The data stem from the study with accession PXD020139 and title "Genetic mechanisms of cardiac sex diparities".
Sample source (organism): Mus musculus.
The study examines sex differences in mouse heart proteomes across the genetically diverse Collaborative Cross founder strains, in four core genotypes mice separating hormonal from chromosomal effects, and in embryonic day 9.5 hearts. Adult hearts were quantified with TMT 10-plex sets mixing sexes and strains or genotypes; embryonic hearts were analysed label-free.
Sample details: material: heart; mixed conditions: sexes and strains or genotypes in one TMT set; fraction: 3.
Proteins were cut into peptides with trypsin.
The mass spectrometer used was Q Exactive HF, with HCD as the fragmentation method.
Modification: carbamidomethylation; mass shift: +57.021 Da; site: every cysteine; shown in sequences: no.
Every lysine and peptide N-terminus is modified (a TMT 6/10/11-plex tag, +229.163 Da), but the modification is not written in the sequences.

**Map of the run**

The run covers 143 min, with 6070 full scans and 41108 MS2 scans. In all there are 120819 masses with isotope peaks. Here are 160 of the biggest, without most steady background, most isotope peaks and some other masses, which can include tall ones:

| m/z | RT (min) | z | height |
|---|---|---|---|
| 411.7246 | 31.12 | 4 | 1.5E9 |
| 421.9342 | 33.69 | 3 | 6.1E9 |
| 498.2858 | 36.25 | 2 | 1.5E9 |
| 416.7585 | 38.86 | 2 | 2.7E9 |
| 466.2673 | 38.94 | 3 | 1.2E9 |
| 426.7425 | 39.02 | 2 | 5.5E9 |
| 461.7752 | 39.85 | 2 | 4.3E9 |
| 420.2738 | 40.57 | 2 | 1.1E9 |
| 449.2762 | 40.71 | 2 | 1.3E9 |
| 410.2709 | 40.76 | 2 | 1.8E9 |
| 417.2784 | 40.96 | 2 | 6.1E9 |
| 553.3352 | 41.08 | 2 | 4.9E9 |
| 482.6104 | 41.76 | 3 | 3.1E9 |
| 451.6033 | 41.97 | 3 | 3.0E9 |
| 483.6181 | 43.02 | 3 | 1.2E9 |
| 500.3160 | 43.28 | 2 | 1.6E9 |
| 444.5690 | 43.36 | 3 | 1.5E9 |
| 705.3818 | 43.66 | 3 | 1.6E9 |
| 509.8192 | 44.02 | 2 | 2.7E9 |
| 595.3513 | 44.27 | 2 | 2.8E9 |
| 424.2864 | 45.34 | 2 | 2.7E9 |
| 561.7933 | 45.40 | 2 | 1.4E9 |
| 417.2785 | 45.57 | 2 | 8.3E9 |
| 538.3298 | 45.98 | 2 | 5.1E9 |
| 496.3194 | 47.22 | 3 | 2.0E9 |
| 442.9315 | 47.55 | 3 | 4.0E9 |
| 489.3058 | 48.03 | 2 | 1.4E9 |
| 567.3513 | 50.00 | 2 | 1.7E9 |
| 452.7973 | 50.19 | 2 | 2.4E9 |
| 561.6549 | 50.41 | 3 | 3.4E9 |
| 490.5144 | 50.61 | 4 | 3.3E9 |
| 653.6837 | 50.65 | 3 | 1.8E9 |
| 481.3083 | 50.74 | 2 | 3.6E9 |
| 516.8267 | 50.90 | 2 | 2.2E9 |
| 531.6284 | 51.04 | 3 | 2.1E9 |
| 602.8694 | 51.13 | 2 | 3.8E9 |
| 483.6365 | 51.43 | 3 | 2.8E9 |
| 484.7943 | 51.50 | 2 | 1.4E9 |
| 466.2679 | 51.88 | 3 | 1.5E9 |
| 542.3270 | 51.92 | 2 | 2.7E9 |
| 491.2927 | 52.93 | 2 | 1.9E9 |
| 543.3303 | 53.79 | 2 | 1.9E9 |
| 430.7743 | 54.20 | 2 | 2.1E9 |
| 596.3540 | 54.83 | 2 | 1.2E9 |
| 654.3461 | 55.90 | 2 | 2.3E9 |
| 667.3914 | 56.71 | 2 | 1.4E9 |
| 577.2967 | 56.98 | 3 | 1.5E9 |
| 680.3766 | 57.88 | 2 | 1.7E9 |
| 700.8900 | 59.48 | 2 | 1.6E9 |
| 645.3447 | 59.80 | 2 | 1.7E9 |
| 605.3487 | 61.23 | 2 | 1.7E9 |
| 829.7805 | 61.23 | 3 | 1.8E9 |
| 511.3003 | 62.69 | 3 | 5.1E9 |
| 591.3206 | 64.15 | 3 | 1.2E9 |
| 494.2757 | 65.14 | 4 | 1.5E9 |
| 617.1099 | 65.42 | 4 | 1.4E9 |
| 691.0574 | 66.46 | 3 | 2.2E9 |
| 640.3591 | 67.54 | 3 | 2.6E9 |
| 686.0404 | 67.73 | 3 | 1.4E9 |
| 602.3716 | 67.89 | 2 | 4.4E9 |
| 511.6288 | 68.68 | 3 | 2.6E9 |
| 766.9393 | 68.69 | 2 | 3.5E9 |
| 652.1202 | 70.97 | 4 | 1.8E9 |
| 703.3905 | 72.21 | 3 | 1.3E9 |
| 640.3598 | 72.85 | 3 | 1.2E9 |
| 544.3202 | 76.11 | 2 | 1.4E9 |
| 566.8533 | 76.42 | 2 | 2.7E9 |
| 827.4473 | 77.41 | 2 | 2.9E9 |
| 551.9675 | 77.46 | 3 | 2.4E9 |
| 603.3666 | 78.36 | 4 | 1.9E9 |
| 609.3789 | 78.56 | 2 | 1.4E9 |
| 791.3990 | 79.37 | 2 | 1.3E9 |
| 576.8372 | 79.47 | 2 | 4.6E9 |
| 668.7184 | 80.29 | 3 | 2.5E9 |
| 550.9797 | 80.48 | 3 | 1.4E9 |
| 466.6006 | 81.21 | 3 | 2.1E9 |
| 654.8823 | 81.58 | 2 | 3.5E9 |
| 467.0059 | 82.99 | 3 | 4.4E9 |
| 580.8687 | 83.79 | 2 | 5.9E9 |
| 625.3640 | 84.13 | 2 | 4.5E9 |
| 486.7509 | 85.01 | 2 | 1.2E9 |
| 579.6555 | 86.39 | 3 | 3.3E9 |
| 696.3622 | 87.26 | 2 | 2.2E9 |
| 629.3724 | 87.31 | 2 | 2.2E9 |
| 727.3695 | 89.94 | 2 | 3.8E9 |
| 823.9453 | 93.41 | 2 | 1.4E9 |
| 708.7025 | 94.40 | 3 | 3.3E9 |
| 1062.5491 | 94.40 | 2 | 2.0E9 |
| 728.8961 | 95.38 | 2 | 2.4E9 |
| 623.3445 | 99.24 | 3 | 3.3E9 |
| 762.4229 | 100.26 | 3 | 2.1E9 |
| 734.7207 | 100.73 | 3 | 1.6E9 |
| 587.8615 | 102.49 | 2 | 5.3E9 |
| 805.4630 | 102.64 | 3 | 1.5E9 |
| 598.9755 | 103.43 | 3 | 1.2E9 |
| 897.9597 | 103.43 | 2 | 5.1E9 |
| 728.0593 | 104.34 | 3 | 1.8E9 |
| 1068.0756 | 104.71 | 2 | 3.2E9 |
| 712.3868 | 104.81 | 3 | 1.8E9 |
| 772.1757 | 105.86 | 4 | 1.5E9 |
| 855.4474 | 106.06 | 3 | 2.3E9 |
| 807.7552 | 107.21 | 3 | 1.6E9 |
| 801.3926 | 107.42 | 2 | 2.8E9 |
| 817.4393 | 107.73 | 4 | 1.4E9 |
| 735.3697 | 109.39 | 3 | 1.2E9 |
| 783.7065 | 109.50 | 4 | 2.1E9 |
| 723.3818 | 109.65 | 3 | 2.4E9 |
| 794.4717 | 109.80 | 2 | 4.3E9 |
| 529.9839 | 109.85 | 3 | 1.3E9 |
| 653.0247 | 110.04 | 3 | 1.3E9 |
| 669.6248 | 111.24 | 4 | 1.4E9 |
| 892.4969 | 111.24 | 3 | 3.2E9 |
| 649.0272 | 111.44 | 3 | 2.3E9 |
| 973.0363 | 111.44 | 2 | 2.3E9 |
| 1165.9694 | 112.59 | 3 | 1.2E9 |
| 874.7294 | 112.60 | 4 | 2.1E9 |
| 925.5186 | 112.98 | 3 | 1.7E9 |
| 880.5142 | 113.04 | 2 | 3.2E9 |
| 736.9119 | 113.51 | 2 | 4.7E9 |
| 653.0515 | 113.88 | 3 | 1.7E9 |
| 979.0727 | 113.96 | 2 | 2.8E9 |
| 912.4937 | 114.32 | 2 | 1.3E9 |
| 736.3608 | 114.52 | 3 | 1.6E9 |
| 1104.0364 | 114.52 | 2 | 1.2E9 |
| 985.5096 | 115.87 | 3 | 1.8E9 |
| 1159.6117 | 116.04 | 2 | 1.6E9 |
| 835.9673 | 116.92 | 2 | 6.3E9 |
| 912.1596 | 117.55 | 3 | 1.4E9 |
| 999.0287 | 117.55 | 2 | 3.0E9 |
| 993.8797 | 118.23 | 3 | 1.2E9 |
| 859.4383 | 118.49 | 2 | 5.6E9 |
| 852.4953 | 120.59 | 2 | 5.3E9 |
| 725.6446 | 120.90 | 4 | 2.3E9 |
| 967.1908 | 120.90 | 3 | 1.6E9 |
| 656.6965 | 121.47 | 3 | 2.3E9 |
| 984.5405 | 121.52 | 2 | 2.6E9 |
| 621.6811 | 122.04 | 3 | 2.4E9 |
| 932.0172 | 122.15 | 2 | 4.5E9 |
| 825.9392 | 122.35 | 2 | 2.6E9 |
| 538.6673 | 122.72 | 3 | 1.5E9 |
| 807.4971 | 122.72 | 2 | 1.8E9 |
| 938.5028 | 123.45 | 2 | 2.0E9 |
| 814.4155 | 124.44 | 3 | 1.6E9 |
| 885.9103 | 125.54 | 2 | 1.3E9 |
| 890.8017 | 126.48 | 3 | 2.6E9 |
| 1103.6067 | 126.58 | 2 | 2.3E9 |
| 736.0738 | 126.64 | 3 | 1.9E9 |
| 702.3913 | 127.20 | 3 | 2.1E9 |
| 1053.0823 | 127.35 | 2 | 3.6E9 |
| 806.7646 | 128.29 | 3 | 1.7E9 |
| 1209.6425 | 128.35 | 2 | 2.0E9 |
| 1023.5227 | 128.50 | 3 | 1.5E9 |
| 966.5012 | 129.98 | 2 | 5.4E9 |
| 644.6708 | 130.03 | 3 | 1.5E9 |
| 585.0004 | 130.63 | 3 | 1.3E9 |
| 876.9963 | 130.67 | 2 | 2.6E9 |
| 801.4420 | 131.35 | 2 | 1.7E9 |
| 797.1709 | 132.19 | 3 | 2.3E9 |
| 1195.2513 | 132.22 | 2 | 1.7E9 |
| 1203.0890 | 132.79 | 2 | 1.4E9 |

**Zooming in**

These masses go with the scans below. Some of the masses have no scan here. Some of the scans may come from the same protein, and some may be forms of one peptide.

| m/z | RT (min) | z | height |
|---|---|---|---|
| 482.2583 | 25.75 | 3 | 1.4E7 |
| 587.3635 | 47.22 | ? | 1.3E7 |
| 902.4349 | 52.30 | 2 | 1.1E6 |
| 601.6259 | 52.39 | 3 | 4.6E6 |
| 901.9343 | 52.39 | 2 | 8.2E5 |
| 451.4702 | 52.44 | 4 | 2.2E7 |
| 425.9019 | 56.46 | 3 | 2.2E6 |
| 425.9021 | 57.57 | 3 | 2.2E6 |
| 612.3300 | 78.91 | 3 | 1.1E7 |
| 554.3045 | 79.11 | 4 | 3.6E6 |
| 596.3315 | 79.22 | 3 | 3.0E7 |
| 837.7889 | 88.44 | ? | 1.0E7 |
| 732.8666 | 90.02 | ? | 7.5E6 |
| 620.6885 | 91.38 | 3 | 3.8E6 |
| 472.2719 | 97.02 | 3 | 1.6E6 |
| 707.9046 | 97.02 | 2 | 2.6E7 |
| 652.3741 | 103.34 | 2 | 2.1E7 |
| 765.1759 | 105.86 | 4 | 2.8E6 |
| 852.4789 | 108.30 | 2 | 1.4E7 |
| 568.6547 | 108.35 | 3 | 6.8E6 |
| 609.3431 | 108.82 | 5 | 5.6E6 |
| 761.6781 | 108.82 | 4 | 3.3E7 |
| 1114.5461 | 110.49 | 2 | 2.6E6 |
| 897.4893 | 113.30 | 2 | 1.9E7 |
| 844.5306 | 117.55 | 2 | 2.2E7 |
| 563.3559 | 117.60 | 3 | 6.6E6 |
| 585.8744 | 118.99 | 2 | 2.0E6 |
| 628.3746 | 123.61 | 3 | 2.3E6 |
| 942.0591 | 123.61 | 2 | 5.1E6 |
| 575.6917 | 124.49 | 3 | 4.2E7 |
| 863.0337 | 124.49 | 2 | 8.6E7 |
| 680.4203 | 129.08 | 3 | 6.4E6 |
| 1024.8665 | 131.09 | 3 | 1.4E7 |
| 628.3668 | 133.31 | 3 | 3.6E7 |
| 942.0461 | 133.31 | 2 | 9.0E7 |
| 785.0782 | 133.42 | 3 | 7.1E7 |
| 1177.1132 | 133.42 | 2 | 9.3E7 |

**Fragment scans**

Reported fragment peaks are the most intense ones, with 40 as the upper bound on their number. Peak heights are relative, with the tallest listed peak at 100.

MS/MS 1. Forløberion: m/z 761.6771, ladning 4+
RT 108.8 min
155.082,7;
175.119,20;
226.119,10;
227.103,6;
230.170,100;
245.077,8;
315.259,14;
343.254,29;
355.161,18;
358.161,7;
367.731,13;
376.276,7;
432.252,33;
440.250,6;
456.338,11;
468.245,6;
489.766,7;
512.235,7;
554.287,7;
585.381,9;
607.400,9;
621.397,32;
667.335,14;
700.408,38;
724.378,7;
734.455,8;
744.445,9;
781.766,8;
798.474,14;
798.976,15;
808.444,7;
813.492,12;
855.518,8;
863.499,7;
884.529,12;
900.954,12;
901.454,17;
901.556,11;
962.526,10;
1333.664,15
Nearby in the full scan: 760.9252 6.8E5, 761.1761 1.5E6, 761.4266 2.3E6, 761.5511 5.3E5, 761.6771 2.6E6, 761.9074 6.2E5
Hits:
1) LIEDLAKPGAELPEEDEAMKR isolated at M+2 (confidence 99%)
Fragment matches:
175.12: y1+
734.46: y4+
367.73: y4++
863.50: y5+
432.25: y5++
489.77: y6++
554.29: y7++
1333.66: y9+
667.34: y9++
900.95: y14++
343.25: b1+
456.34: b2+
585.38: b3+
700.41: b4+
813.49: b5+
884.53: b6+
621.40: b7++
798.47: b11++
315.26: a1+
155.08: int. PG
226.12: int. PGA
227.10: int. PE
245.08: int. ED
355.16: int. PGAE
358.16: int. IED
468.25: int. PGAEL
230.17: cleaved tag
798.98: b11++ M+1
901.45: y14++ M+1

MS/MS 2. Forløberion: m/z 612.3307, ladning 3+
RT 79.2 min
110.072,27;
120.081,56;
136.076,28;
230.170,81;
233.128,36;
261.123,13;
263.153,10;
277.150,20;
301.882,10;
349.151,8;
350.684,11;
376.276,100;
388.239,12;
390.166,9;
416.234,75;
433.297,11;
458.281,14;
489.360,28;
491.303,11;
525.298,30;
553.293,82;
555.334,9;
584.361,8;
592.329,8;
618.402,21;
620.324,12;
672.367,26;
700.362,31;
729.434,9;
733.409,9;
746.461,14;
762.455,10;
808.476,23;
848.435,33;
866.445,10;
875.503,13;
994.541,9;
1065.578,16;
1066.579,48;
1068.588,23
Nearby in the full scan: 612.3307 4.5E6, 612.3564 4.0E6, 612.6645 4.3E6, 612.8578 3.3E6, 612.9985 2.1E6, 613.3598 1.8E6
Hits:
1) GEHFPYEQEIK (confidence 99%)
Fragment matches:
376.28: y1+
489.36: y2+
618.40: y3+
746.46: y4+
875.50: y5+
416.23: b2+
553.29: b3+
277.15: b3++
700.36: b4+
350.68: b4++
729.43: y4-NH3+
388.24: a2+
525.30: a3+
672.37: a4+
233.13: int. PY-CO
261.12: int. PY
390.17: int. PYE
110.07: immonium H
120.08: immonium F
136.08: immonium Y
230.17: cleaved tag

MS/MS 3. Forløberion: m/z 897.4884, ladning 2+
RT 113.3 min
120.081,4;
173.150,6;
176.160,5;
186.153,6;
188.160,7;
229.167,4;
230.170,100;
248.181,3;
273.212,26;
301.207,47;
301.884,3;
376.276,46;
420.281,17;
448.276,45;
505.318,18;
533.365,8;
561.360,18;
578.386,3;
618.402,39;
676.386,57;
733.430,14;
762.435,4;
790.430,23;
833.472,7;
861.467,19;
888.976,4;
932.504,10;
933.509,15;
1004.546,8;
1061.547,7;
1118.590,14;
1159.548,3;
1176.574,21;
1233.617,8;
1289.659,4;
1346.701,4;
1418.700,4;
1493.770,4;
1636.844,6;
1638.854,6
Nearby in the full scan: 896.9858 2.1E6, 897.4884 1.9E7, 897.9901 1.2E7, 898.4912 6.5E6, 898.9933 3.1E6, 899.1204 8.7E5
Hits:
1) AFLDNAAEDLEK (confidence 99%)
Fragment matches:
376.28: y1+
505.32: y2+
618.40: y3+
733.43: y4+
933.51: y6+
1004.55: y7+
1118.59: y8+
1233.62: y9+
1346.70: y10+
1493.77: y11+
301.21: b1+
448.28: b2+
561.36: b3+
676.39: b4+
790.43: b5+
861.47: b6+
932.50: b7+
1061.55: b8+
1176.57: b9+
1289.66: b10+
1418.70: b11+
1159.55: b9-NH3+
273.21: a1+
420.28: a2+
533.37: a3+
762.44: a5+
833.47: a6+
888.98: p-NH3++
120.08: immonium F
230.17: cleaved tag

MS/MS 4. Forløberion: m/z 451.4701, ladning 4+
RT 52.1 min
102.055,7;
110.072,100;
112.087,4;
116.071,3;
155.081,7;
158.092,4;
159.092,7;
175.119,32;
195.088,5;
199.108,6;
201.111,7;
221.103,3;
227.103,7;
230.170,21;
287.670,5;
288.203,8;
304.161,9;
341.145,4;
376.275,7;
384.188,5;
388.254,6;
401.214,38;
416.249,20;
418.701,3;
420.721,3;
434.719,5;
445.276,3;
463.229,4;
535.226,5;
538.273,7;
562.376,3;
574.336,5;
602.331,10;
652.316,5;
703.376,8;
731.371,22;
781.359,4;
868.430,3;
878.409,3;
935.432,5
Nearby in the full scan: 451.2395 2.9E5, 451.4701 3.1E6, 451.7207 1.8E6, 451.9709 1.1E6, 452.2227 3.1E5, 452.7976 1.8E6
Hits:
1) WWEHGPENHPER (confidence 99%)
Fragment matches:
175.12: y1+
304.16: y2+
401.21: y3+
201.11: y3++
538.27: y4+
652.32: y5+
781.36: y6+
878.41: y7+
935.43: y8+
416.25: b1+
602.33: b2+
731.37: b3+
868.43: b4+
434.72: b4++
463.23: b5++
158.09: y1-NH3+
384.19: y3-NH3+
388.25: a1+
574.34: a2+
703.38: a3+
155.08: int. GP
195.09: int. HG
199.11: int. PE-CO
227.10: int. PE
341.15: int. PEN
102.06: immonium E
110.07: immonium H
112.09: immonium R-NH3
159.09: immonium W
230.17: cleaved tag

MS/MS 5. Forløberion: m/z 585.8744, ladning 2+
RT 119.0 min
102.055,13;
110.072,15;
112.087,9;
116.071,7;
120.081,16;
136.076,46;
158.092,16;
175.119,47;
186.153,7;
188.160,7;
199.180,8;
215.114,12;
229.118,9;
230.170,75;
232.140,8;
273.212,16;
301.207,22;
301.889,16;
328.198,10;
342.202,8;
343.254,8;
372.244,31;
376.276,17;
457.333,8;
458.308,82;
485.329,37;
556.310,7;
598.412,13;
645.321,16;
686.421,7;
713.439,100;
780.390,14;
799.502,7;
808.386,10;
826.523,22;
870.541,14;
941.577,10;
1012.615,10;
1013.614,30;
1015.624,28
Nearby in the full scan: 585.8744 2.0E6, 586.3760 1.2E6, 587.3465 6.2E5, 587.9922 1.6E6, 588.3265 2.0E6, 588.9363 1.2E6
Hits:
1) AALIDLLGR (confidence 99%)
Fragment matches:
175.12: y1+
232.14: y2+
458.31: y4+
686.42: y6+
799.50: y7+
870.54: y8+
301.21: b1+
372.24: b2+
485.33: b3+
598.41: b4+
713.44: b5+
826.52: b6+
158.09: y1-NH3+
215.11: y2-NH3+
328.20: y3-NH3+
556.31: y5-NH3+
273.21: a1+
457.33: a3+
229.12: int. ID
342.20: int. LID
112.09: immonium R-NH3
230.17: cleaved tag

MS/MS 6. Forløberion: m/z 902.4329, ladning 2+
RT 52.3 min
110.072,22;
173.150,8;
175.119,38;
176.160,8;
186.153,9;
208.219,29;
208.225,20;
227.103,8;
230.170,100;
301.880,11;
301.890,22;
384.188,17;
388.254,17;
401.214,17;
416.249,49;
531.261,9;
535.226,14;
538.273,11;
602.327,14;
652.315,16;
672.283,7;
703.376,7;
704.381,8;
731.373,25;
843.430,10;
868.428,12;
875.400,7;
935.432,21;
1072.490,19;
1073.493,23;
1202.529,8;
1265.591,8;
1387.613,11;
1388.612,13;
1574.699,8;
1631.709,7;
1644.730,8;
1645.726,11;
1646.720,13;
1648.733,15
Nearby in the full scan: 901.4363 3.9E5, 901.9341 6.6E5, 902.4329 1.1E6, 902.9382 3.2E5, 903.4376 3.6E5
Hits:
1) WWEHGPENHPER isolated at M+1 (confidence 99%)
Fragment matches:
175.12: y1+
401.21: y3+
538.27: y4+
652.32: y5+
935.43: y8+
1072.49: y9+
1387.61: y11+
416.25: b1+
602.33: b2+
731.37: b3+
868.43: b4+
1265.59: b8+
384.19: y3-NH3+
388.25: a1+
703.38: a3+
227.10: int. PE
110.07: immonium H
230.17: cleaved tag
704.38: a3+ M+1
1073.49: y9+ M+1
1388.61: y11+ M+1

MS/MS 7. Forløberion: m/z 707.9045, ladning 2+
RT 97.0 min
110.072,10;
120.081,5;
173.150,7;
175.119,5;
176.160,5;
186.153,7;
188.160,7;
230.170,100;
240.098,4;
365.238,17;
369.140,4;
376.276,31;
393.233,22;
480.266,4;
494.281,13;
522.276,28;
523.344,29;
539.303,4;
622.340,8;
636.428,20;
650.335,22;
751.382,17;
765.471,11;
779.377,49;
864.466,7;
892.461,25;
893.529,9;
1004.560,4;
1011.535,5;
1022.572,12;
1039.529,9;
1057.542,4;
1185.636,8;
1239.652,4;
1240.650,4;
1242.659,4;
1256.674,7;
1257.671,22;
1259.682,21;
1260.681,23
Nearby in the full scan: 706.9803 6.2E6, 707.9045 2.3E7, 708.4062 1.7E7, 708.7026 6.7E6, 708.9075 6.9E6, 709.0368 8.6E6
Hits:
1) YEQELFK (confidence 99%)
Fragment matches:
376.28: y1+
523.34: y2+
636.43: y3+
765.47: y4+
893.53: y5+
1022.57: y6+
393.23: b1+
522.28: b2+
650.34: b3+
779.38: b4+
892.46: b5+
1039.53: b6+
1004.56: y6-H2O+
365.24: a1+
494.28: a2+
622.34: a3+
751.38: a4+
864.47: a5+
1011.54: a6+
120.08: immonium F
230.17: cleaved tag

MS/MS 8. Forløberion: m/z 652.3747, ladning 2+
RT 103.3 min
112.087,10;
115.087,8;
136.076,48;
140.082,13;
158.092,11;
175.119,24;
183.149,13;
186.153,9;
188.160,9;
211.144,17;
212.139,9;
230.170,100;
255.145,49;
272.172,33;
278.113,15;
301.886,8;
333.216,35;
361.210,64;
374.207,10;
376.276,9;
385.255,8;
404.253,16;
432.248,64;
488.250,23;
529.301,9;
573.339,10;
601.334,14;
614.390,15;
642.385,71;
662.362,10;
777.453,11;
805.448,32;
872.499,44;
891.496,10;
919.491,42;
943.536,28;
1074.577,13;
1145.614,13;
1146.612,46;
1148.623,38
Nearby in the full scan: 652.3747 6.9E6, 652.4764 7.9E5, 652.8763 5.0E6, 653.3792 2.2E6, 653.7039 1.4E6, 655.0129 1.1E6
Hits:
1) MAPLYNLPR (confidence 99%)
Fragment matches:
175.12: y1+
272.17: y2+
385.26: y3+
662.36: y5+
872.50: y7+
943.54: y8+
361.21: b1+
432.25: b2+
529.30: b3+
642.39: b4+
805.45: b5+
919.49: b6+
158.09: y1-NH3+
255.15: y2-NH3+
333.22: a1+
404.25: a2+
614.39: a4+
777.45: a5+
891.50: a6+
183.15: int. PL-CO
211.14: int. PL
278.11: int. YN
374.21: int. PLY
488.25: int. PLYN
601.33: int. PLYNL
112.09: immonium R-NH3
136.08: immonium Y
230.17: cleaved tag

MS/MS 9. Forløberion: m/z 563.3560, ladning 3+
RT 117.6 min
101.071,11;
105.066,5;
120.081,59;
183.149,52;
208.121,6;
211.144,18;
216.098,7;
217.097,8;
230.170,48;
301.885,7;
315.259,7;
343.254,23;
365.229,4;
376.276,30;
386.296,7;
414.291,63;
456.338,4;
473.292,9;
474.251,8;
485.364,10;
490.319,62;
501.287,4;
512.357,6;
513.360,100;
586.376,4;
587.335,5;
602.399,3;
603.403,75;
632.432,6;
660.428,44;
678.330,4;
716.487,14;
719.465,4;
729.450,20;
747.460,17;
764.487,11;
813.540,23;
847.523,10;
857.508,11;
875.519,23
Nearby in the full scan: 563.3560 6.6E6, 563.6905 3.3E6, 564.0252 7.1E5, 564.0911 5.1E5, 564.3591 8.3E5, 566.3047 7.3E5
Hits:
1) LAVFSQPIINK (confidence 99%)
Fragment matches:
376.28: y1+
490.32: y2+
603.40: y3+
716.49: y4+
813.54: y5+
343.25: b1+
414.29: b2+
513.36: b3+
660.43: b4+
747.46: b5+
875.52: b6+
473.29: y2-NH3+
586.38: y3-NH3+
729.45: b5-H2O+
857.51: b6-H2O+
315.26: a1+
386.30: a2+
485.36: a3+
632.43: a4+
719.47: a5+
847.52: a6+
183.15: int. PI-CO
211.14: int. PI
216.10: int. SQ
101.07: immonium Q
120.08: immonium F
230.17: cleaved tag

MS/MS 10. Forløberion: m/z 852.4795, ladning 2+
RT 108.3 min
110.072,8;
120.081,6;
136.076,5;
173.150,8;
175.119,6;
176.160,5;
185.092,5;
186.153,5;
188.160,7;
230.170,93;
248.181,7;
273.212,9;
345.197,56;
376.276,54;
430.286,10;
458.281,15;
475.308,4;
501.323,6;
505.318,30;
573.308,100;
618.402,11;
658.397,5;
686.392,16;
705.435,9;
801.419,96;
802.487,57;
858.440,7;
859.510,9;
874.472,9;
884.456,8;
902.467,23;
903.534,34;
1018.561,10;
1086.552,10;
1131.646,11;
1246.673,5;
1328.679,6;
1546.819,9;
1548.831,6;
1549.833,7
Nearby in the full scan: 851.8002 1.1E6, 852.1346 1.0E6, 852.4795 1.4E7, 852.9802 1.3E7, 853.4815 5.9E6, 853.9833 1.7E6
Hits:
1) DLDLDTPSIEK (confidence 99%)
Fragment matches:
376.28: y1+
505.32: y2+
618.40: y3+
705.44: y4+
802.49: y5+
903.53: y6+
1018.56: y7+
1131.65: y8+
1246.67: y9+
345.20: b1+
458.28: b2+
573.31: b3+
686.39: b4+
801.42: b5+
902.47: b6+
1086.55: b8+
1328.68: b10+
884.46: b6-H2O+
430.29: a2+
658.40: a4+
874.47: a6+
185.09: int. PS
230.17: cleaved tag

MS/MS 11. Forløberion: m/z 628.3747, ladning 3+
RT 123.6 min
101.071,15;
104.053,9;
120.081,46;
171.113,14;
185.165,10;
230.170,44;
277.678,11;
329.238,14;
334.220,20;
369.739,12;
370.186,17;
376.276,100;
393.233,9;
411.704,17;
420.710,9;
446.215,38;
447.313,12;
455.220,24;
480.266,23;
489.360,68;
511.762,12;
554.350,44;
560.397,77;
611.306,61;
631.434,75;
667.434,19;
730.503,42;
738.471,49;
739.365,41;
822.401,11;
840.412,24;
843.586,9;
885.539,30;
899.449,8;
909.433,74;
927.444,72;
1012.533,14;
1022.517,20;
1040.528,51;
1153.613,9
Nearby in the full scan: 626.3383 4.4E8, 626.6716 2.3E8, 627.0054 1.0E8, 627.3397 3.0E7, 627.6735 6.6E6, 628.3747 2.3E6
Hits:
1) YSMQTSLIVAALK (confidence 99%)
Fragment matches:
376.28: y1+
489.36: y2+
560.40: y3+
631.43: y4+
730.50: y5+
843.59: y6+
393.23: b1+
480.27: b2+
611.31: b3+
739.37: b4+
840.41: b5+
927.44: b6+
1040.53: b7+
1153.61: b8+
822.40: b5-H2O+
909.43: b6-H2O+
1022.52: b7-H2O+
899.45: a6+
1012.53: a7+
171.11: int. VA
101.07: immonium Q
104.05: immonium M
230.17: cleaved tag

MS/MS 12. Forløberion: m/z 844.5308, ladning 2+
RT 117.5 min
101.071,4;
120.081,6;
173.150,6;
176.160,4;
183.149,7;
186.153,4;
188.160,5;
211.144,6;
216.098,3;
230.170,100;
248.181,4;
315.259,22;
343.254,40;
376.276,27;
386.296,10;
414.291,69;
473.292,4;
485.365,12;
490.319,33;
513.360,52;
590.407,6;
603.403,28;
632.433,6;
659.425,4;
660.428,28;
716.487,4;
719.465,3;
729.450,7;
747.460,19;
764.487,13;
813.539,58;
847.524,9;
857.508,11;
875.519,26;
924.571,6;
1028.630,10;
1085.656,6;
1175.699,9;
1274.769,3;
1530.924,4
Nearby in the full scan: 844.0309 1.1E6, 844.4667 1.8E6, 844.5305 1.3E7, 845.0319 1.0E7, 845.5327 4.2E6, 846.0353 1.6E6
The same neutral mass as scan 9, at another charge and at about the same time. The peaks in common include that scan's b4+, b5+, b6+, y1+, y2+, y3+, y4+ and y5+.
Hits:
1) LAVFSQPIINK (confidence 99%)
Fragment matches:
376.28: y1+
490.32: y2+
603.40: y3+
716.49: y4+
813.54: y5+
1028.63: y7+
1175.70: y8+
1274.77: y9+
343.25: b1+
414.29: b2+
513.36: b3+
660.43: b4+
747.46: b5+
875.52: b6+
1085.66: b8+
473.29: y2-NH3+
924.57: y6-NH3+
729.45: b5-H2O+
857.51: b6-H2O+
315.26: a1+
386.30: a2+
485.37: a3+
632.43: a4+
719.47: a5+
847.52: a6+
183.15: int. PI-CO
211.14: int. PI
216.10: int. SQ
101.07: immonium Q
120.08: immonium F
230.17: cleaved tag

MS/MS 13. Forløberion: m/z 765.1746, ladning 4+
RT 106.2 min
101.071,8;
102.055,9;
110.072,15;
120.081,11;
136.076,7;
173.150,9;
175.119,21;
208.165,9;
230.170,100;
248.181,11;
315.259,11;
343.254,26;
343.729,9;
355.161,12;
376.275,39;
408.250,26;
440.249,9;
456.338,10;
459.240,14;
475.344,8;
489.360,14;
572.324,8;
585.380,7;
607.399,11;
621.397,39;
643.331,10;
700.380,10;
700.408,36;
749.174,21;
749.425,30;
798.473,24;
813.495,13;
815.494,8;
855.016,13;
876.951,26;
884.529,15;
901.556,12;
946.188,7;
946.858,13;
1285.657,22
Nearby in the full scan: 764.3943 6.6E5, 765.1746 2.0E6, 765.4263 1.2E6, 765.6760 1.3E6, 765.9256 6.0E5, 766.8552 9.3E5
Hits:
1) LIEDLAKPGAELPEEDEAM(ox)KR (confidence 99%)
Fragment matches:
175.12: y1+
440.25: y5++
343.25: b1+
456.34: b2+
585.38: b3+
700.41: b4+
813.50: b5+
884.53: b6+
621.40: b7++
798.47: b11++
855.02: b12++
815.49: y5-CH4SO+
408.25: y5-CH4SO++
1285.66: y9-CH4SO+
315.26: a1+
749.17: p-CH4SO++++
355.16: int. PGAE
102.06: immonium E
230.17: cleaved tag
749.43: p-CH4SO++++ M+1

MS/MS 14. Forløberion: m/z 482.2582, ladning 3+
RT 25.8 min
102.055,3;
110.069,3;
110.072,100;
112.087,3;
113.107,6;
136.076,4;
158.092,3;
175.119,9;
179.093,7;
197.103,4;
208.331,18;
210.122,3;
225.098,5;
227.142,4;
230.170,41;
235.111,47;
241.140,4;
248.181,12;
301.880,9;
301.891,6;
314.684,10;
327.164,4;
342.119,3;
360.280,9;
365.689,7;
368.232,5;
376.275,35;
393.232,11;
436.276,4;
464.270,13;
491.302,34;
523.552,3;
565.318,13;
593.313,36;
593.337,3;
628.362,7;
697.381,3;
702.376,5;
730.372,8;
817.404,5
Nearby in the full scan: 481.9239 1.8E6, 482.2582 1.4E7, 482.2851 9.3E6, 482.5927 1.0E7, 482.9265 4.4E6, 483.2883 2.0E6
Hits:
1) YAEHSHDK (confidence 99%)
Fragment matches:
376.28: y1+
491.30: y2+
628.36: y3+
314.68: y3++
393.23: b1+
464.27: b2+
593.31: b3+
730.37: b4+
365.69: b4++
817.40: b5+
697.38: y4-H2O+
436.28: a2+
565.32: a3+
702.38: a4+
197.10: int. HS-CO
225.10: int. HS
102.06: immonium E
110.07: immonium H
136.08: immonium Y
230.17: cleaved tag

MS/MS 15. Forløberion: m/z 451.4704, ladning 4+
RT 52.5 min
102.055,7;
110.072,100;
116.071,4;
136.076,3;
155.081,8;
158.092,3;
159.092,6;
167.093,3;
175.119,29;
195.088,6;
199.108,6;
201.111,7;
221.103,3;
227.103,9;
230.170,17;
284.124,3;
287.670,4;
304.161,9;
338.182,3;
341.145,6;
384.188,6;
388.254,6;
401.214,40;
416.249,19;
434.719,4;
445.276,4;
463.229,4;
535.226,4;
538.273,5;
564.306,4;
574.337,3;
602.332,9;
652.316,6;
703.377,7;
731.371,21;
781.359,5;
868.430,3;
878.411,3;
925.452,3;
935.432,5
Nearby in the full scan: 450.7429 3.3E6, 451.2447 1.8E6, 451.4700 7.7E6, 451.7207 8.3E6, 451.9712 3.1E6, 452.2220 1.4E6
Same precursor as scan 4 and at about the same time. Shared peaks include scan 4's y2+, y3+, y3++, y4+, y5+, y6+, y7+ and y8+.
Hits:
1) WWEHGPENHPER (confidence 99%)
Fragment matches:
175.12: y1+
304.16: y2+
401.21: y3+
201.11: y3++
538.27: y4+
652.32: y5+
781.36: y6+
878.41: y7+
935.43: y8+
416.25: b1+
602.33: b2+
731.37: b3+
868.43: b4+
434.72: b4++
925.45: b5+
463.23: b5++
158.09: y1-NH3+
384.19: y3-NH3+
388.25: a1+
574.34: a2+
703.38: a3+
155.08: int. GP
167.09: int. HG-CO
195.09: int. HG
199.11: int. PE-CO
227.10: int. PE
284.12: int. GPE
341.15: int. PEN
102.06: immonium E
110.07: immonium H
159.09: immonium W
230.17: cleaved tag

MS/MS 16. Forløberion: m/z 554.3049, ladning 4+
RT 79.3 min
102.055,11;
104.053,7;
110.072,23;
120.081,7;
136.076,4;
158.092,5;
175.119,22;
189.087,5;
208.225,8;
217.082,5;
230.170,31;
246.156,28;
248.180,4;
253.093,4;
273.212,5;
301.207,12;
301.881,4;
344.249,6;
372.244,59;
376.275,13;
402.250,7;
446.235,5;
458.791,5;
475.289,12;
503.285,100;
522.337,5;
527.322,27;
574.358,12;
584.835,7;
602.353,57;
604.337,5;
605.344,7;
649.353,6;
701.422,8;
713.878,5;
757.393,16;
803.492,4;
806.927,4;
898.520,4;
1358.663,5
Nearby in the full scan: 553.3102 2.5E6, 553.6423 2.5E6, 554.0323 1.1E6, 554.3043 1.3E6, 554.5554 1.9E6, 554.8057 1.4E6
Hits:
1) AAMVVSEEDHLKAEAR (confidence 99%)
Fragment matches:
175.12: y1+
246.16: y2+
446.24: y4+
803.49: y5+
402.25: y5++
458.79: y6++
527.32: y7++
584.84: y8++
649.35: y9++
713.88: y10++
757.39: y11++
806.93: y12++
301.21: b1+
372.24: b2+
503.29: b3+
602.35: b4+
701.42: b5+
158.09: y1-NH3+
273.21: a1+
344.25: a2+
475.29: a3+
574.36: a4+
189.09: int. SE-CO
217.08: int. SE
253.09: int. DH
102.06: immonium E
104.05: immonium M
110.07: immonium H
230.17: cleaved tag

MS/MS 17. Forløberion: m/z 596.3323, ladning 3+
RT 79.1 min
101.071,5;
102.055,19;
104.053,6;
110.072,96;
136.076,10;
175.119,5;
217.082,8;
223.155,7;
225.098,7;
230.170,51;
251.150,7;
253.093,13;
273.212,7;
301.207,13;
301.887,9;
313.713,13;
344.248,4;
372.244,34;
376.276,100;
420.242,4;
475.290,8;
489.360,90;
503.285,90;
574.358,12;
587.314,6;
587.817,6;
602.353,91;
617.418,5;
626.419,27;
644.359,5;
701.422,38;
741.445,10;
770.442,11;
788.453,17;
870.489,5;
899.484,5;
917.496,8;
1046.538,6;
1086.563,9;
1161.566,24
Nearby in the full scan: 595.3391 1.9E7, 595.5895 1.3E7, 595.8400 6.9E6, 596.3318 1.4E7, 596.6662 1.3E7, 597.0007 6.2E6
Relative to scan 16, this peptide measures about 427.22 Da lighter. Shared peaks include that scan's b1+, b2+, b3+, b4+ and b5+. Moved by the same mass, divided by the ion's charge: that scan's y5+ to 376.28 (y1+ here), y7++ to 313.71 (y3++ here).
Hits:
1) AAMVVSEEDHLK (confidence 99%)
Fragment matches:
376.28: y1+
489.36: y2+
626.42: y3+
313.71: y3++
741.45: y4+
870.49: y5+
1086.56: y7+
301.21: b1+
372.24: b2+
503.29: b3+
602.35: b4+
701.42: b5+
788.45: b6+
917.50: b7+
1046.54: b8+
1161.57: b9+
770.44: b6-H2O+
899.48: b7-H2O+
273.21: a1+
344.25: a2+
475.29: a3+
574.36: a4+
217.08: int. SE
223.16: int. HL-CO
225.10: int. DH-CO
251.15: int. HL
253.09: int. DH
102.06: immonium E
104.05: immonium M
110.07: immonium H
230.17: cleaved tag

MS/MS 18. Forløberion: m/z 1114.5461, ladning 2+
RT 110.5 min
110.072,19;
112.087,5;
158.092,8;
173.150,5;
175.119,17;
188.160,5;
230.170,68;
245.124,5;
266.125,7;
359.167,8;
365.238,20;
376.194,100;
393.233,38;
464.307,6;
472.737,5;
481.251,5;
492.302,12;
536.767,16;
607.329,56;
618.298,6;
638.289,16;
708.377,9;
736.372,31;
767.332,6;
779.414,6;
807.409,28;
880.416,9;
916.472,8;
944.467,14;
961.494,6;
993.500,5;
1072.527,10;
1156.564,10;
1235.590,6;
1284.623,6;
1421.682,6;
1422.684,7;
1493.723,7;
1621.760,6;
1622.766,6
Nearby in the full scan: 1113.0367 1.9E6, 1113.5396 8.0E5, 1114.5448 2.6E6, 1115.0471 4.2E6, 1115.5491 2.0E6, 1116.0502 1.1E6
Hits:
1) YVDEAHQYILEFDGGSR (confidence 99%)
Fragment matches:
175.12: y1+
376.19: y4+
638.29: y6+
767.33: y7+
880.42: y8+
993.50: y9+
1156.56: y10+
1284.62: y11+
1421.68: y12+
1621.76: y14+
393.23: b1+
492.30: b2+
607.33: b3+
736.37: b4+
807.41: b5+
944.47: b6+
1072.53: b7+
1235.59: b8+
618.30: b8++
158.09: y1-NH3+
245.12: y2-NH3+
359.17: y4-NH3+
365.24: a1+
464.31: a2+
708.38: a4+
779.41: a5+
916.47: a6+
266.13: int. HQ
110.07: immonium H
112.09: immonium R-NH3
230.17: cleaved tag
1422.68: y12+ M+1
1622.77: y14+ M+1

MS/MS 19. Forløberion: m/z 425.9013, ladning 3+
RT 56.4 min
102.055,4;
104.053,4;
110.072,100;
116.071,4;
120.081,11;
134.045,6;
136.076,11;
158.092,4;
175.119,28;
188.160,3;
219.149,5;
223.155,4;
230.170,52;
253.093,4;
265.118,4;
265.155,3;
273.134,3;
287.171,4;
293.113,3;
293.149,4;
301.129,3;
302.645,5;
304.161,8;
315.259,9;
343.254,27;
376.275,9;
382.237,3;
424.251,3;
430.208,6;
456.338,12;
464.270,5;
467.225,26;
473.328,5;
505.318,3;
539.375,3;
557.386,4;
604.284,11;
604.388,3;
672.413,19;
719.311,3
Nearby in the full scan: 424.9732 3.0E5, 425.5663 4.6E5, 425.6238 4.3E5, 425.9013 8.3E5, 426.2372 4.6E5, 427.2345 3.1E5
Hits:
1) LLTN(deam)HYER (confidence 99%)
Fragment matches:
175.12: y1+
304.16: y2+
467.23: y3+
604.28: y4+
302.65: y4++
719.31: y5+
343.25: b1+
456.34: b2+
557.39: b3+
672.41: b4+
158.09: y1-NH3+
539.38: b3-H2O+
315.26: a1+
253.09: int. N(deam)H
265.12: int. YE-CO
273.13: int. HY-CO
293.11: int. YE
301.13: int. HY
102.06: immonium E
110.07: immonium H
136.08: immonium Y
230.17: cleaved tag

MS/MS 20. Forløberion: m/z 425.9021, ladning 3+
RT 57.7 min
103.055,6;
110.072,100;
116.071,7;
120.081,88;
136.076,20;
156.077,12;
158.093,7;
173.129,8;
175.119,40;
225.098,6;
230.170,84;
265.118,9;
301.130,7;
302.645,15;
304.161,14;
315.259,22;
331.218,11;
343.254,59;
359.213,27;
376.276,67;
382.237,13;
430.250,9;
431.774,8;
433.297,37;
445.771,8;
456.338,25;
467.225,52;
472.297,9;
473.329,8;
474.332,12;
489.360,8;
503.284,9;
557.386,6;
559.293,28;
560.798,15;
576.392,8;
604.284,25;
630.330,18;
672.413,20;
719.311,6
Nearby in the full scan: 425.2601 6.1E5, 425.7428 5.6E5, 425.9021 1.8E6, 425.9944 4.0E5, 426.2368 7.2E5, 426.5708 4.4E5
Same precursor as scan 19. The peaks in common include that scan's b3+, b4+, y1+, y2+, y3+, y4+, y4++ and y5+.
Hits:
1) LLTN(deam)HYER (confidence 99%)
Fragment matches:
175.12: y1+
304.16: y2+
467.23: y3+
604.28: y4+
302.65: y4++
719.31: y5+
343.25: b1+
456.34: b2+
557.39: b3+
672.41: b4+
158.09: y1-NH3+
315.26: a1+
301.13: int. HY
110.07: immonium H
136.08: immonium Y
230.17: cleaved tag

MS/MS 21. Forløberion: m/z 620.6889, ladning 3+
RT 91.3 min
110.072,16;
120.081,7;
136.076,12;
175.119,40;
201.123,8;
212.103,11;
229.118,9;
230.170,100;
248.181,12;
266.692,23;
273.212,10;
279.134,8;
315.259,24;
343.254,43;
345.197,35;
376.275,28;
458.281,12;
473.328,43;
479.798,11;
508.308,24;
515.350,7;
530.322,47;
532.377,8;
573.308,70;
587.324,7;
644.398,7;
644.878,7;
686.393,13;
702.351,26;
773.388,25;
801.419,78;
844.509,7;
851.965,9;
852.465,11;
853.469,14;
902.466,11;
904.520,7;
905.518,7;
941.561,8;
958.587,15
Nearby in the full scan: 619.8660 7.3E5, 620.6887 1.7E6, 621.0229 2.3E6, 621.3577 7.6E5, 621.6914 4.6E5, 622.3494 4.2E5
Against scan 10, the neutral mass is about 156.10 Da heavier. The peaks in common include that scan's b1+, b2+, b3+, b4+, b5+ and b6+. Moved by the same mass: scan 10's y1+ to 532.38 (y2+ here), y5+ to 958.59 (y6+ here).
Hits:
1) DLDLDTPSIEKR (confidence 99%)
Fragment matches:
175.12: y1+
532.38: y2+
266.69: y2++
958.59: y6+
479.80: y6++
530.32: y7++
345.20: b1+
458.28: b2+
573.31: b3+
686.39: b4+
801.42: b5+
902.47: b6+
515.35: y2-NH3+
644.40: y3-NH3+
844.51: y5-NH3+
941.56: y6-NH3+
201.12: int. SI
229.12: int. LD
230.17: cleaved tag

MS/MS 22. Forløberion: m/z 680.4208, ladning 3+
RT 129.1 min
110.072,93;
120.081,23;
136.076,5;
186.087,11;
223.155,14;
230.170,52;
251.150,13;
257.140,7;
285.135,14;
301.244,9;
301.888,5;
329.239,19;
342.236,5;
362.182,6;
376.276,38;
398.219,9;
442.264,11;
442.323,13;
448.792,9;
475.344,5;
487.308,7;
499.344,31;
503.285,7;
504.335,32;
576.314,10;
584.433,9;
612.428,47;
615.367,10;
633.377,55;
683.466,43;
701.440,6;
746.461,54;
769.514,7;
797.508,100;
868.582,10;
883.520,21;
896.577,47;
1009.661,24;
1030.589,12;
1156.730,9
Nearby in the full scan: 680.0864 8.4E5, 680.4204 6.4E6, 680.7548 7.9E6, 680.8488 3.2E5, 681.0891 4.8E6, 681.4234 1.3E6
Hits:
1) VLGIANVLFHLEQK (confidence 99%)
Fragment matches:
376.28: y1+
504.34: y2+
633.38: y3+
746.46: y4+
883.52: y5+
442.26: y5++
1030.59: y6+
329.24: b1+
442.32: b2+
499.34: b3+
612.43: b4+
683.47: b5+
797.51: b6+
896.58: b7+
1009.66: b8+
1156.73: b9+
487.31: y2-NH3+
615.37: y3-H2O+
301.24: a1+
584.43: a4+
769.51: a6+
868.58: a7+
186.09: int. AN
223.16: int. HL-CO
251.15: int. HL
257.14: int. FH-CO
285.14: int. FH
398.22: int. LFH
110.07: immonium H
120.08: immonium F
230.17: cleaved tag

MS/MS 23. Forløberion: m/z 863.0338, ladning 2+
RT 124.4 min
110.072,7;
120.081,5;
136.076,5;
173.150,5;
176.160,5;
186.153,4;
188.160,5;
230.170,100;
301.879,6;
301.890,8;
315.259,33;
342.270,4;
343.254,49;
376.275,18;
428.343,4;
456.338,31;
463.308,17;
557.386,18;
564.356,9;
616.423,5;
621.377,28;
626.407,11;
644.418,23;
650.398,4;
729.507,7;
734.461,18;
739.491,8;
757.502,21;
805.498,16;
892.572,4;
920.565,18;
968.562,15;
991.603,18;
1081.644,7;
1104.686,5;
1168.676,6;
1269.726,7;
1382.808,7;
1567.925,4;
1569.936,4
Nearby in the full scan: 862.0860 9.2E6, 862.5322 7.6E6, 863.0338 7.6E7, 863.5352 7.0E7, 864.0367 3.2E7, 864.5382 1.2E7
Hits:
1) ILTSLYALGTSK (confidence 99%)
Fragment matches:
376.28: y1+
463.31: y2+
564.36: y3+
621.38: y4+
734.46: y5+
805.50: y6+
968.56: y7+
1081.64: y8+
1168.68: y9+
1269.73: y10+
1382.81: y11+
343.25: b1+
456.34: b2+
557.39: b3+
644.42: b4+
757.50: b5+
920.57: b6+
991.60: b7+
1104.69: b8+
626.41: b4-H2O+
739.49: b5-H2O+
315.26: a1+
428.34: a2+
616.42: a4+
729.51: a5+
892.57: a6+
136.08: immonium Y
230.17: cleaved tag

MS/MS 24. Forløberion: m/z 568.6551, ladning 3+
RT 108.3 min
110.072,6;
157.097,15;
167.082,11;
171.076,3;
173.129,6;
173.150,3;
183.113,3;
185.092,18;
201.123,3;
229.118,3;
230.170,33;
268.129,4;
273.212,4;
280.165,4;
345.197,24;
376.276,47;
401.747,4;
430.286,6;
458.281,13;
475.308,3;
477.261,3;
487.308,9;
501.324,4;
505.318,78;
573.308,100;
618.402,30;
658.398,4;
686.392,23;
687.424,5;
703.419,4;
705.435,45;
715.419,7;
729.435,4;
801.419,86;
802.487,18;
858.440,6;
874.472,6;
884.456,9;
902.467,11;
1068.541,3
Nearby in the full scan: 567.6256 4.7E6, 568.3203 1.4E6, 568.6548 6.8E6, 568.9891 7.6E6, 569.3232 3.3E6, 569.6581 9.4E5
The same neutral mass as scan 10, in a different charge state and at about the same time. Shared peaks include that scan's b4+, b5+, b6+, y1+, y2+, y3+, y4+ and y5+.
Hits:
1) DLDLDTPSIEK (confidence 99%)
Fragment matches:
376.28: y1+
505.32: y2+
618.40: y3+
705.44: y4+
802.49: y5+
401.75: y5++
345.20: b1+
458.28: b2+
573.31: b3+
686.39: b4+
801.42: b5+
902.47: b6+
487.31: y2-H2O+
687.42: y4-H2O+
884.46: b6-H2O+
1068.54: b8-H2O+
430.29: a2+
658.40: a4+
874.47: a6+
157.10: int. PS-CO
167.08: int. PS-H2O
173.13: int. SI-CO
183.11: int. SI-H2O
185.09: int. PS
201.12: int. SI
229.12: int. LD
230.17: cleaved tag

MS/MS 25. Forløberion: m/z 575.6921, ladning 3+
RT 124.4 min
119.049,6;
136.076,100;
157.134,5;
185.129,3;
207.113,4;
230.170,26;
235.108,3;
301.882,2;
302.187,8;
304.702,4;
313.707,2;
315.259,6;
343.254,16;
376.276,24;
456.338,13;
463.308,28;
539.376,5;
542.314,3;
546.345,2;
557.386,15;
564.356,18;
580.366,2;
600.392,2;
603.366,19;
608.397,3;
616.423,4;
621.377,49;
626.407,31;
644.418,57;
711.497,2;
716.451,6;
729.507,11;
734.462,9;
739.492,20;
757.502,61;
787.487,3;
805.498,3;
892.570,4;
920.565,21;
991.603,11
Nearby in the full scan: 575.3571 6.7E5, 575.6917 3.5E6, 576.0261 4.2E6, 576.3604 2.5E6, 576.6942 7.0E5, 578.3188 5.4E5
The same neutral mass as scan 23, at another charge and at about the same time. Shared peaks include that scan's b6+, b7+, y1+, y2+, y3+, y4+, y5+ and y6+.
Hits:
1) ILTSLYALGTSK (confidence 99%)
Fragment matches:
376.28: y1+
463.31: y2+
564.36: y3+
621.38: y4+
734.46: y5+
805.50: y6+
343.25: b1+
456.34: b2+
557.39: b3+
644.42: b4+
757.50: b5+
920.57: b6+
991.60: b7+
546.35: y3-H2O+
603.37: y4-H2O+
302.19: y4-H2O++
716.45: y5-H2O+
787.49: y6-H2O+
539.38: b3-H2O+
626.41: b4-H2O+
739.49: b5-H2O+
315.26: a1+
616.42: a4+
729.51: a5+
892.57: a6+
157.13: int. AL-CO
185.13: int. AL
207.11: int. YA-CO
235.11: int. YA
136.08: immonium Y
230.17: cleaved tag

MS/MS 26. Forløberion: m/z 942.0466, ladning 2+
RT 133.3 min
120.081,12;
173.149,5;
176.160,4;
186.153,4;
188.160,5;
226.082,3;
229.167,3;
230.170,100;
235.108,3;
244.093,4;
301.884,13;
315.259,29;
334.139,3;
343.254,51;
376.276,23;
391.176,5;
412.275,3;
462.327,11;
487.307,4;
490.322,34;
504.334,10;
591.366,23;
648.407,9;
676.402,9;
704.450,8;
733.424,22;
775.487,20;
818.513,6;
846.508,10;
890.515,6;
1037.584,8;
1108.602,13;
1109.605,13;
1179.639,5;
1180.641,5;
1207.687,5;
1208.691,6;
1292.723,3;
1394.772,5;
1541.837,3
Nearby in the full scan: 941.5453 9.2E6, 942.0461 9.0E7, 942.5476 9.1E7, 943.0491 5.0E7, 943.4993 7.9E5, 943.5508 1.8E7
Hits:
1) LFWGIFDALSQK (confidence 99%)
Fragment matches:
376.28: y1+
504.33: y2+
591.37: y3+
704.45: y4+
775.49: y5+
890.52: y6+
1037.58: y7+
1207.69: y9+
343.25: b1+
490.32: b2+
676.40: b3+
733.42: b4+
846.51: b5+
1108.60: b7+
1179.64: b8+
1292.72: b9+
487.31: y2-NH3+
315.26: a1+
462.33: a2+
648.41: a3+
818.51: a5+
334.14: int. FDA
391.18: int. FWG
120.08: immonium F
230.17: cleaved tag
1109.61: b7+ M+1
1180.64: b8+ M+1
1208.69: y9+ M+1

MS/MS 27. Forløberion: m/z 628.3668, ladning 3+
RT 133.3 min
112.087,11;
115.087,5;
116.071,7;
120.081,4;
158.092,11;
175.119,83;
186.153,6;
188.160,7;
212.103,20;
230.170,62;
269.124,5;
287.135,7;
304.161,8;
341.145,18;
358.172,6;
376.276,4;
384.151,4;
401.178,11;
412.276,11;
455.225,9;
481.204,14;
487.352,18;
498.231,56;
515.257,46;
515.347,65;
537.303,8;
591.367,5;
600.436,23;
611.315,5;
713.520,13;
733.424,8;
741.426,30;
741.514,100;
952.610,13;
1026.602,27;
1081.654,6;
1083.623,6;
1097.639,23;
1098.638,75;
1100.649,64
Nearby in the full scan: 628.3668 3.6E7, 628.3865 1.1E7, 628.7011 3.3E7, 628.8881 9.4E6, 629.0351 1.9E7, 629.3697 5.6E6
Same neutral mass as scan 26, at another charge and at about the same time. Shared peaks include that scan's b4+, y1+ and y3+.
Hits:
1) LFWGIFDALSQK (confidence 90%)
Fragment matches:
376.28: y1+
591.37: y3+
733.42: b4+
120.08: immonium F
230.17: cleaved tag

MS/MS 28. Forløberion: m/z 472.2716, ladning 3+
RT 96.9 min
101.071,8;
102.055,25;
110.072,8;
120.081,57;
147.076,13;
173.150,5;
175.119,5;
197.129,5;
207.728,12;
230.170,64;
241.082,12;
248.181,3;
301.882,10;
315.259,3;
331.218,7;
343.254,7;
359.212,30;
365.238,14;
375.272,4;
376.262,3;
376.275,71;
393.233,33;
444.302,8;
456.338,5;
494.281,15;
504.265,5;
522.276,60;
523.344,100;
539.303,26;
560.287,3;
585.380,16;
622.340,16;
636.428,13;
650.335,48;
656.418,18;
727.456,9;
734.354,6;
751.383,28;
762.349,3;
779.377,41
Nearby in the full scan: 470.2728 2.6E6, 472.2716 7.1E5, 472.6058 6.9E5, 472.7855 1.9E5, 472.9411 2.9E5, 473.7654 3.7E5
Same neutral mass as scan 7, at another charge and at about the same time. Shared peaks include that scan's b1+, b2+, b3+, b4+, y1+, y2+ and y3+.
Hits:
1) YEQELFK (confidence 99%)
Fragment matches:
376.28: y1+
523.34: y2+
636.43: y3+
393.23: b1+
522.28: b2+
650.34: b3+
779.38: b4+
504.27: b2-H2O+
762.35: b4-NH3+
365.24: a1+
494.28: a2+
622.34: a3+
751.38: a4+
101.07: immonium Q
102.06: immonium E
120.08: immonium F
230.17: cleaved tag

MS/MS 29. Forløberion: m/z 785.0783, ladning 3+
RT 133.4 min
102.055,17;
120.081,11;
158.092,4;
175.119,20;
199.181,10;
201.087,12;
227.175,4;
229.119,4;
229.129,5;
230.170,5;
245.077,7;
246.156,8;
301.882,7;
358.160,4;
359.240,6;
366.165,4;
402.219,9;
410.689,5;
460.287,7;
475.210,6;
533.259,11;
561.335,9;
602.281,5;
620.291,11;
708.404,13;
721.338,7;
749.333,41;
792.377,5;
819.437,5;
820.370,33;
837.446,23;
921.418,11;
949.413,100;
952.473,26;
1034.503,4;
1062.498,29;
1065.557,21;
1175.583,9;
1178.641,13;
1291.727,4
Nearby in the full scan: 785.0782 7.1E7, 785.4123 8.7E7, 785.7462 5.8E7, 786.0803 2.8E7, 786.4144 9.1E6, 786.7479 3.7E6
Hits:
1) GDMSEAELLILDEFTTLAR (confidence 99%)
Fragment matches:
175.12: y1+
246.16: y2+
359.24: y3+
460.29: y4+
561.34: y5+
708.40: y6+
837.45: y7+
952.47: y8+
1065.56: y9+
1178.64: y10+
1291.73: y11+
402.22: b2+
533.26: b3+
620.29: b4+
749.33: b5+
820.37: b6+
949.41: b7+
1062.50: b8+
1175.58: b9+
158.09: y1-NH3+
229.13: y2-NH3+
819.44: y7-H2O+
602.28: b4-H2O+
721.34: a5+
792.38: a6+
921.42: a7+
1034.50: a8+
199.18: int. LL-CO
201.09: int. EA
227.18: int. LL
229.12: int. LD
245.08: int. DE
358.16: int. LDE
102.06: immonium E
120.08: immonium F
230.17: cleaved tag

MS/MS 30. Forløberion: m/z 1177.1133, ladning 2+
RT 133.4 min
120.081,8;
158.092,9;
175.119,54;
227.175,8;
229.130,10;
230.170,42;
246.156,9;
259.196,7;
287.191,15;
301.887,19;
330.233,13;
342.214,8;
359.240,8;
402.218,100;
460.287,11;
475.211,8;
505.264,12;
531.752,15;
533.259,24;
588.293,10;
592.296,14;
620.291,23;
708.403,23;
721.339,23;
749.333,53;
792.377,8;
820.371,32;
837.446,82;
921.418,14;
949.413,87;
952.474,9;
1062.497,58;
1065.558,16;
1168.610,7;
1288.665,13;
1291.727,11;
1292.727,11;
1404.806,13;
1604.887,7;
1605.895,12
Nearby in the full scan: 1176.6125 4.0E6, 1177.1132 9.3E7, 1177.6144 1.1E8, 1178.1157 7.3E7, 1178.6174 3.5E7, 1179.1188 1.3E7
Same neutral mass as scan 29, in a different charge state and at about the same time. Recurring here: scan 29's y2+, y3+, y4+, y6+, y7+, y8+, y9+ and y11+.
Hits:
1) GDMSEAELLILDEFTTLAR (confidence 99%)
Fragment matches:
175.12: y1+
246.16: y2+
359.24: y3+
460.29: y4+
708.40: y6+
837.45: y7+
952.47: y8+
1065.56: y9+
1291.73: y11+
1404.81: y12+
1604.89: y14+
287.19: b1+
402.22: b2+
533.26: b3+
620.29: b4+
749.33: b5+
820.37: b6+
949.41: b7+
1062.50: b8+
1288.67: b10+
158.09: y1-NH3+
229.13: y2-NH3+
342.21: y3-NH3+
259.20: a1+
505.26: a3+
592.30: a4+
721.34: a5+
792.38: a6+
921.42: a7+
227.18: int. LL
120.08: immonium F
230.17: cleaved tag
1292.73: y11+ M+1
1605.90: y14+ M+1

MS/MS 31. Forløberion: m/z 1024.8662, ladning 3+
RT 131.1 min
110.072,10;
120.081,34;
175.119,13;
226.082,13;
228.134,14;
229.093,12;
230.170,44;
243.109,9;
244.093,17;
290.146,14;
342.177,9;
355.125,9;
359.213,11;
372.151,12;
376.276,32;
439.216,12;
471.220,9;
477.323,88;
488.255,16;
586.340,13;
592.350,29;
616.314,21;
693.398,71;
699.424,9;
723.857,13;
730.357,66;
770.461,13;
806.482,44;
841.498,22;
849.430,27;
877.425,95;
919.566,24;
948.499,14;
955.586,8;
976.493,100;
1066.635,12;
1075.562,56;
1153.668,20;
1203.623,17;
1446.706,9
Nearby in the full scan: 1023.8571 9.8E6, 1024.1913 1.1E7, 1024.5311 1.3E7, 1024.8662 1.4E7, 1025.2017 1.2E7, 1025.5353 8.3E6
Hits:
1) EEQNFVVQNEINNMSFLITDTK isolated at M+1 (confidence 98%)
Fragment matches:
376.28: y1+
477.32: y2+
592.35: y3+
693.40: y4+
806.48: y5+
919.57: y6+
1066.64: y7+
1153.67: y8+
359.21: b1+
488.26: b2+
616.31: b3+
730.36: b4+
877.43: b5+
976.49: b6+
1075.56: b7+
1203.62: b8+
1446.71: b10+
849.43: a5+
948.50: a6+
226.08: int. NE-H2O
228.13: int. VQ
229.09: int. NN
243.11: int. QN
244.09: int. NE
342.18: int. VQN
372.15: int. EQN
471.22: int. VQNE
120.08: immonium F
230.17: cleaved tag

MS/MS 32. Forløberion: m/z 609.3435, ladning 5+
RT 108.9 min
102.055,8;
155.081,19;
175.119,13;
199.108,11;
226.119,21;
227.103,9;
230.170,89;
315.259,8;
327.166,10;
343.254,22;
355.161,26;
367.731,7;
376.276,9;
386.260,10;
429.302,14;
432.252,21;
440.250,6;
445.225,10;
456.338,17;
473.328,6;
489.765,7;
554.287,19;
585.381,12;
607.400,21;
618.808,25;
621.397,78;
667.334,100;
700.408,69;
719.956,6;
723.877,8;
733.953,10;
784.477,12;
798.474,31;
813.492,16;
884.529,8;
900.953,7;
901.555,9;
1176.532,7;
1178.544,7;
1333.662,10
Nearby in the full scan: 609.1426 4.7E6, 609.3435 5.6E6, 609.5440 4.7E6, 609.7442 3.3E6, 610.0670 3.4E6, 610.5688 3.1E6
Hits:
1) LIEDLAKPGAELPEEDEAMKR isolated at M+1 (confidence 99%)
Fragment matches:
175.12: y1+
367.73: y4++
432.25: y5++
489.77: y6++
554.29: y7++
618.81: y8++
1333.66: y9+
667.33: y9++
445.23: y9+++
723.88: y10++
900.95: y14++
343.25: b1+
456.34: b2+
585.38: b3+
700.41: b4+
813.49: b5+
884.53: b6+
621.40: b7++
733.95: b10++
798.47: b11++
315.26: a1+
155.08: int. PG
199.11: int. PE-CO
226.12: int. PGA
227.10: int. PE
355.16: int. PGAE
429.30: int. AK
102.06: immonium E
230.17: cleaved tag

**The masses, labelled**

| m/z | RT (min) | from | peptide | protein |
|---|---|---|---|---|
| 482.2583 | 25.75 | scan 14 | YAEHSHDK | Ryr2 (or a close relative) |
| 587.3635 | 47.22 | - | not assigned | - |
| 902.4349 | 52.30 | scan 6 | WWEHGPENHPER isolated at M+1 | Ryr2 |
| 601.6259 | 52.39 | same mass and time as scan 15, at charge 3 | WWEHGPENHPER | Ryr2 |
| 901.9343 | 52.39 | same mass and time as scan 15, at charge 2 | WWEHGPENHPER | Ryr2 |
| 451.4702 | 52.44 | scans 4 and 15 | WWEHGPENHPER | Ryr2 |
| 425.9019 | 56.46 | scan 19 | LLTN(deam)HYER | Ryr2 (or a close relative) |
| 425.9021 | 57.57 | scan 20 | LLTN(deam)HYER | Ryr2 (or a close relative) |
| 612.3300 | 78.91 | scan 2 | GEHFPYEQEIK | Ryr2 |
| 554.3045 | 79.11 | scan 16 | AAMVVSEEDHLKAEAR | Ryr2 |
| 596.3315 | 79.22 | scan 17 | AAMVVSEEDHLK | Ryr2 |
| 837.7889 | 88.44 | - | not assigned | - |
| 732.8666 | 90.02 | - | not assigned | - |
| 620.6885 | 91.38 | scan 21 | DLDLDTPSIEKR | Ryr2 |
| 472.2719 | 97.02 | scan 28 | YEQELFK | Ryr2 |
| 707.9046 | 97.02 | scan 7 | YEQELFK | Ryr2 |
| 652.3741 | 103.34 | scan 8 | MAPLYNLPR | Ryr2 (or a close relative) |
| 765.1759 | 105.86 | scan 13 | LIEDLAKPGAELPEEDEAM(ox)KR | Ryr2 |
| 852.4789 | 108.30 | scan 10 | DLDLDTPSIEK | Ryr2 |
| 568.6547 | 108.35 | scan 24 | DLDLDTPSIEK | Ryr2 |
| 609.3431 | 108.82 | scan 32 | LIEDLAKPGAELPEEDEAMKR isolated at M+1 | Ryr2 |
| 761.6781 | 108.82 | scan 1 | LIEDLAKPGAELPEEDEAMKR isolated at M+2 | Ryr2 |
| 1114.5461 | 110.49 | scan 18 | YVDEAHQYILEFDGGSR | Ryr2 |
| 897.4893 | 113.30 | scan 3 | AFLDNAAEDLEK | Ryr2 |
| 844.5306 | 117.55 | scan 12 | LAVFSQPIINK | Ryr2 |
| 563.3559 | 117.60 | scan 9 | LAVFSQPIINK | Ryr2 |
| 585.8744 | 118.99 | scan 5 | AALIDLLGR | Ryr2 (or a close relative) |
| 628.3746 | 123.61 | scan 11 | YSMQTSLIVAALK | Ryr2 |
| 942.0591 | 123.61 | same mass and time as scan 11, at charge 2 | YSMQTSLIVAALK | Ryr2 |
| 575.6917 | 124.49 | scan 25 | ILTSLYALGTSK | Ryr2 |
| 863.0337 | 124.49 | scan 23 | ILTSLYALGTSK | Ryr2 |
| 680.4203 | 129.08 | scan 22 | VLGIANVLFHLEQK | Ryr2 |
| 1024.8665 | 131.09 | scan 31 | EEQNFVVQNEINNMSFLITDTK isolated at M+1 | Ryr2 |
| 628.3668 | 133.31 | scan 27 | LFWGIFDALSQK | Ryr2 |
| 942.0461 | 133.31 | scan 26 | LFWGIFDALSQK | Ryr2 |
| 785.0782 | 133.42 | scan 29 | GDMSEAELLILDEFTTLAR | Ryr2 |
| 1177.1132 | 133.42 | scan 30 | GDMSEAELLILDEFTTLAR | Ryr2 |

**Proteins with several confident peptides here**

- Scans 1, 2, 3, 4, 5, 6, 7, 8, 9, 10, 11, 12, 13, 14, 15, 16, 17, 18, 19, 20, 21, 22, 23, 24, 25, 26, 27, 28, 29, 30, 31 and 32: 21 peptides of Ryanodine receptor 2 (Ryr2, E9Q401). These scans cover residues 2392-2400, 2608-2615, 2643-2654, 2656-2662, 2723-2730, 2908-2919, 2931-2947, 2950-2960, 3058-3069, 3132-3143, 3248-3259, 3298-3308, 3329-3363, 3414-3435, 3458-3470, 3550-3563, 3604-3612 and 3639-3659 of its 4966 residues. 4 of the peptides could also come from a close relative.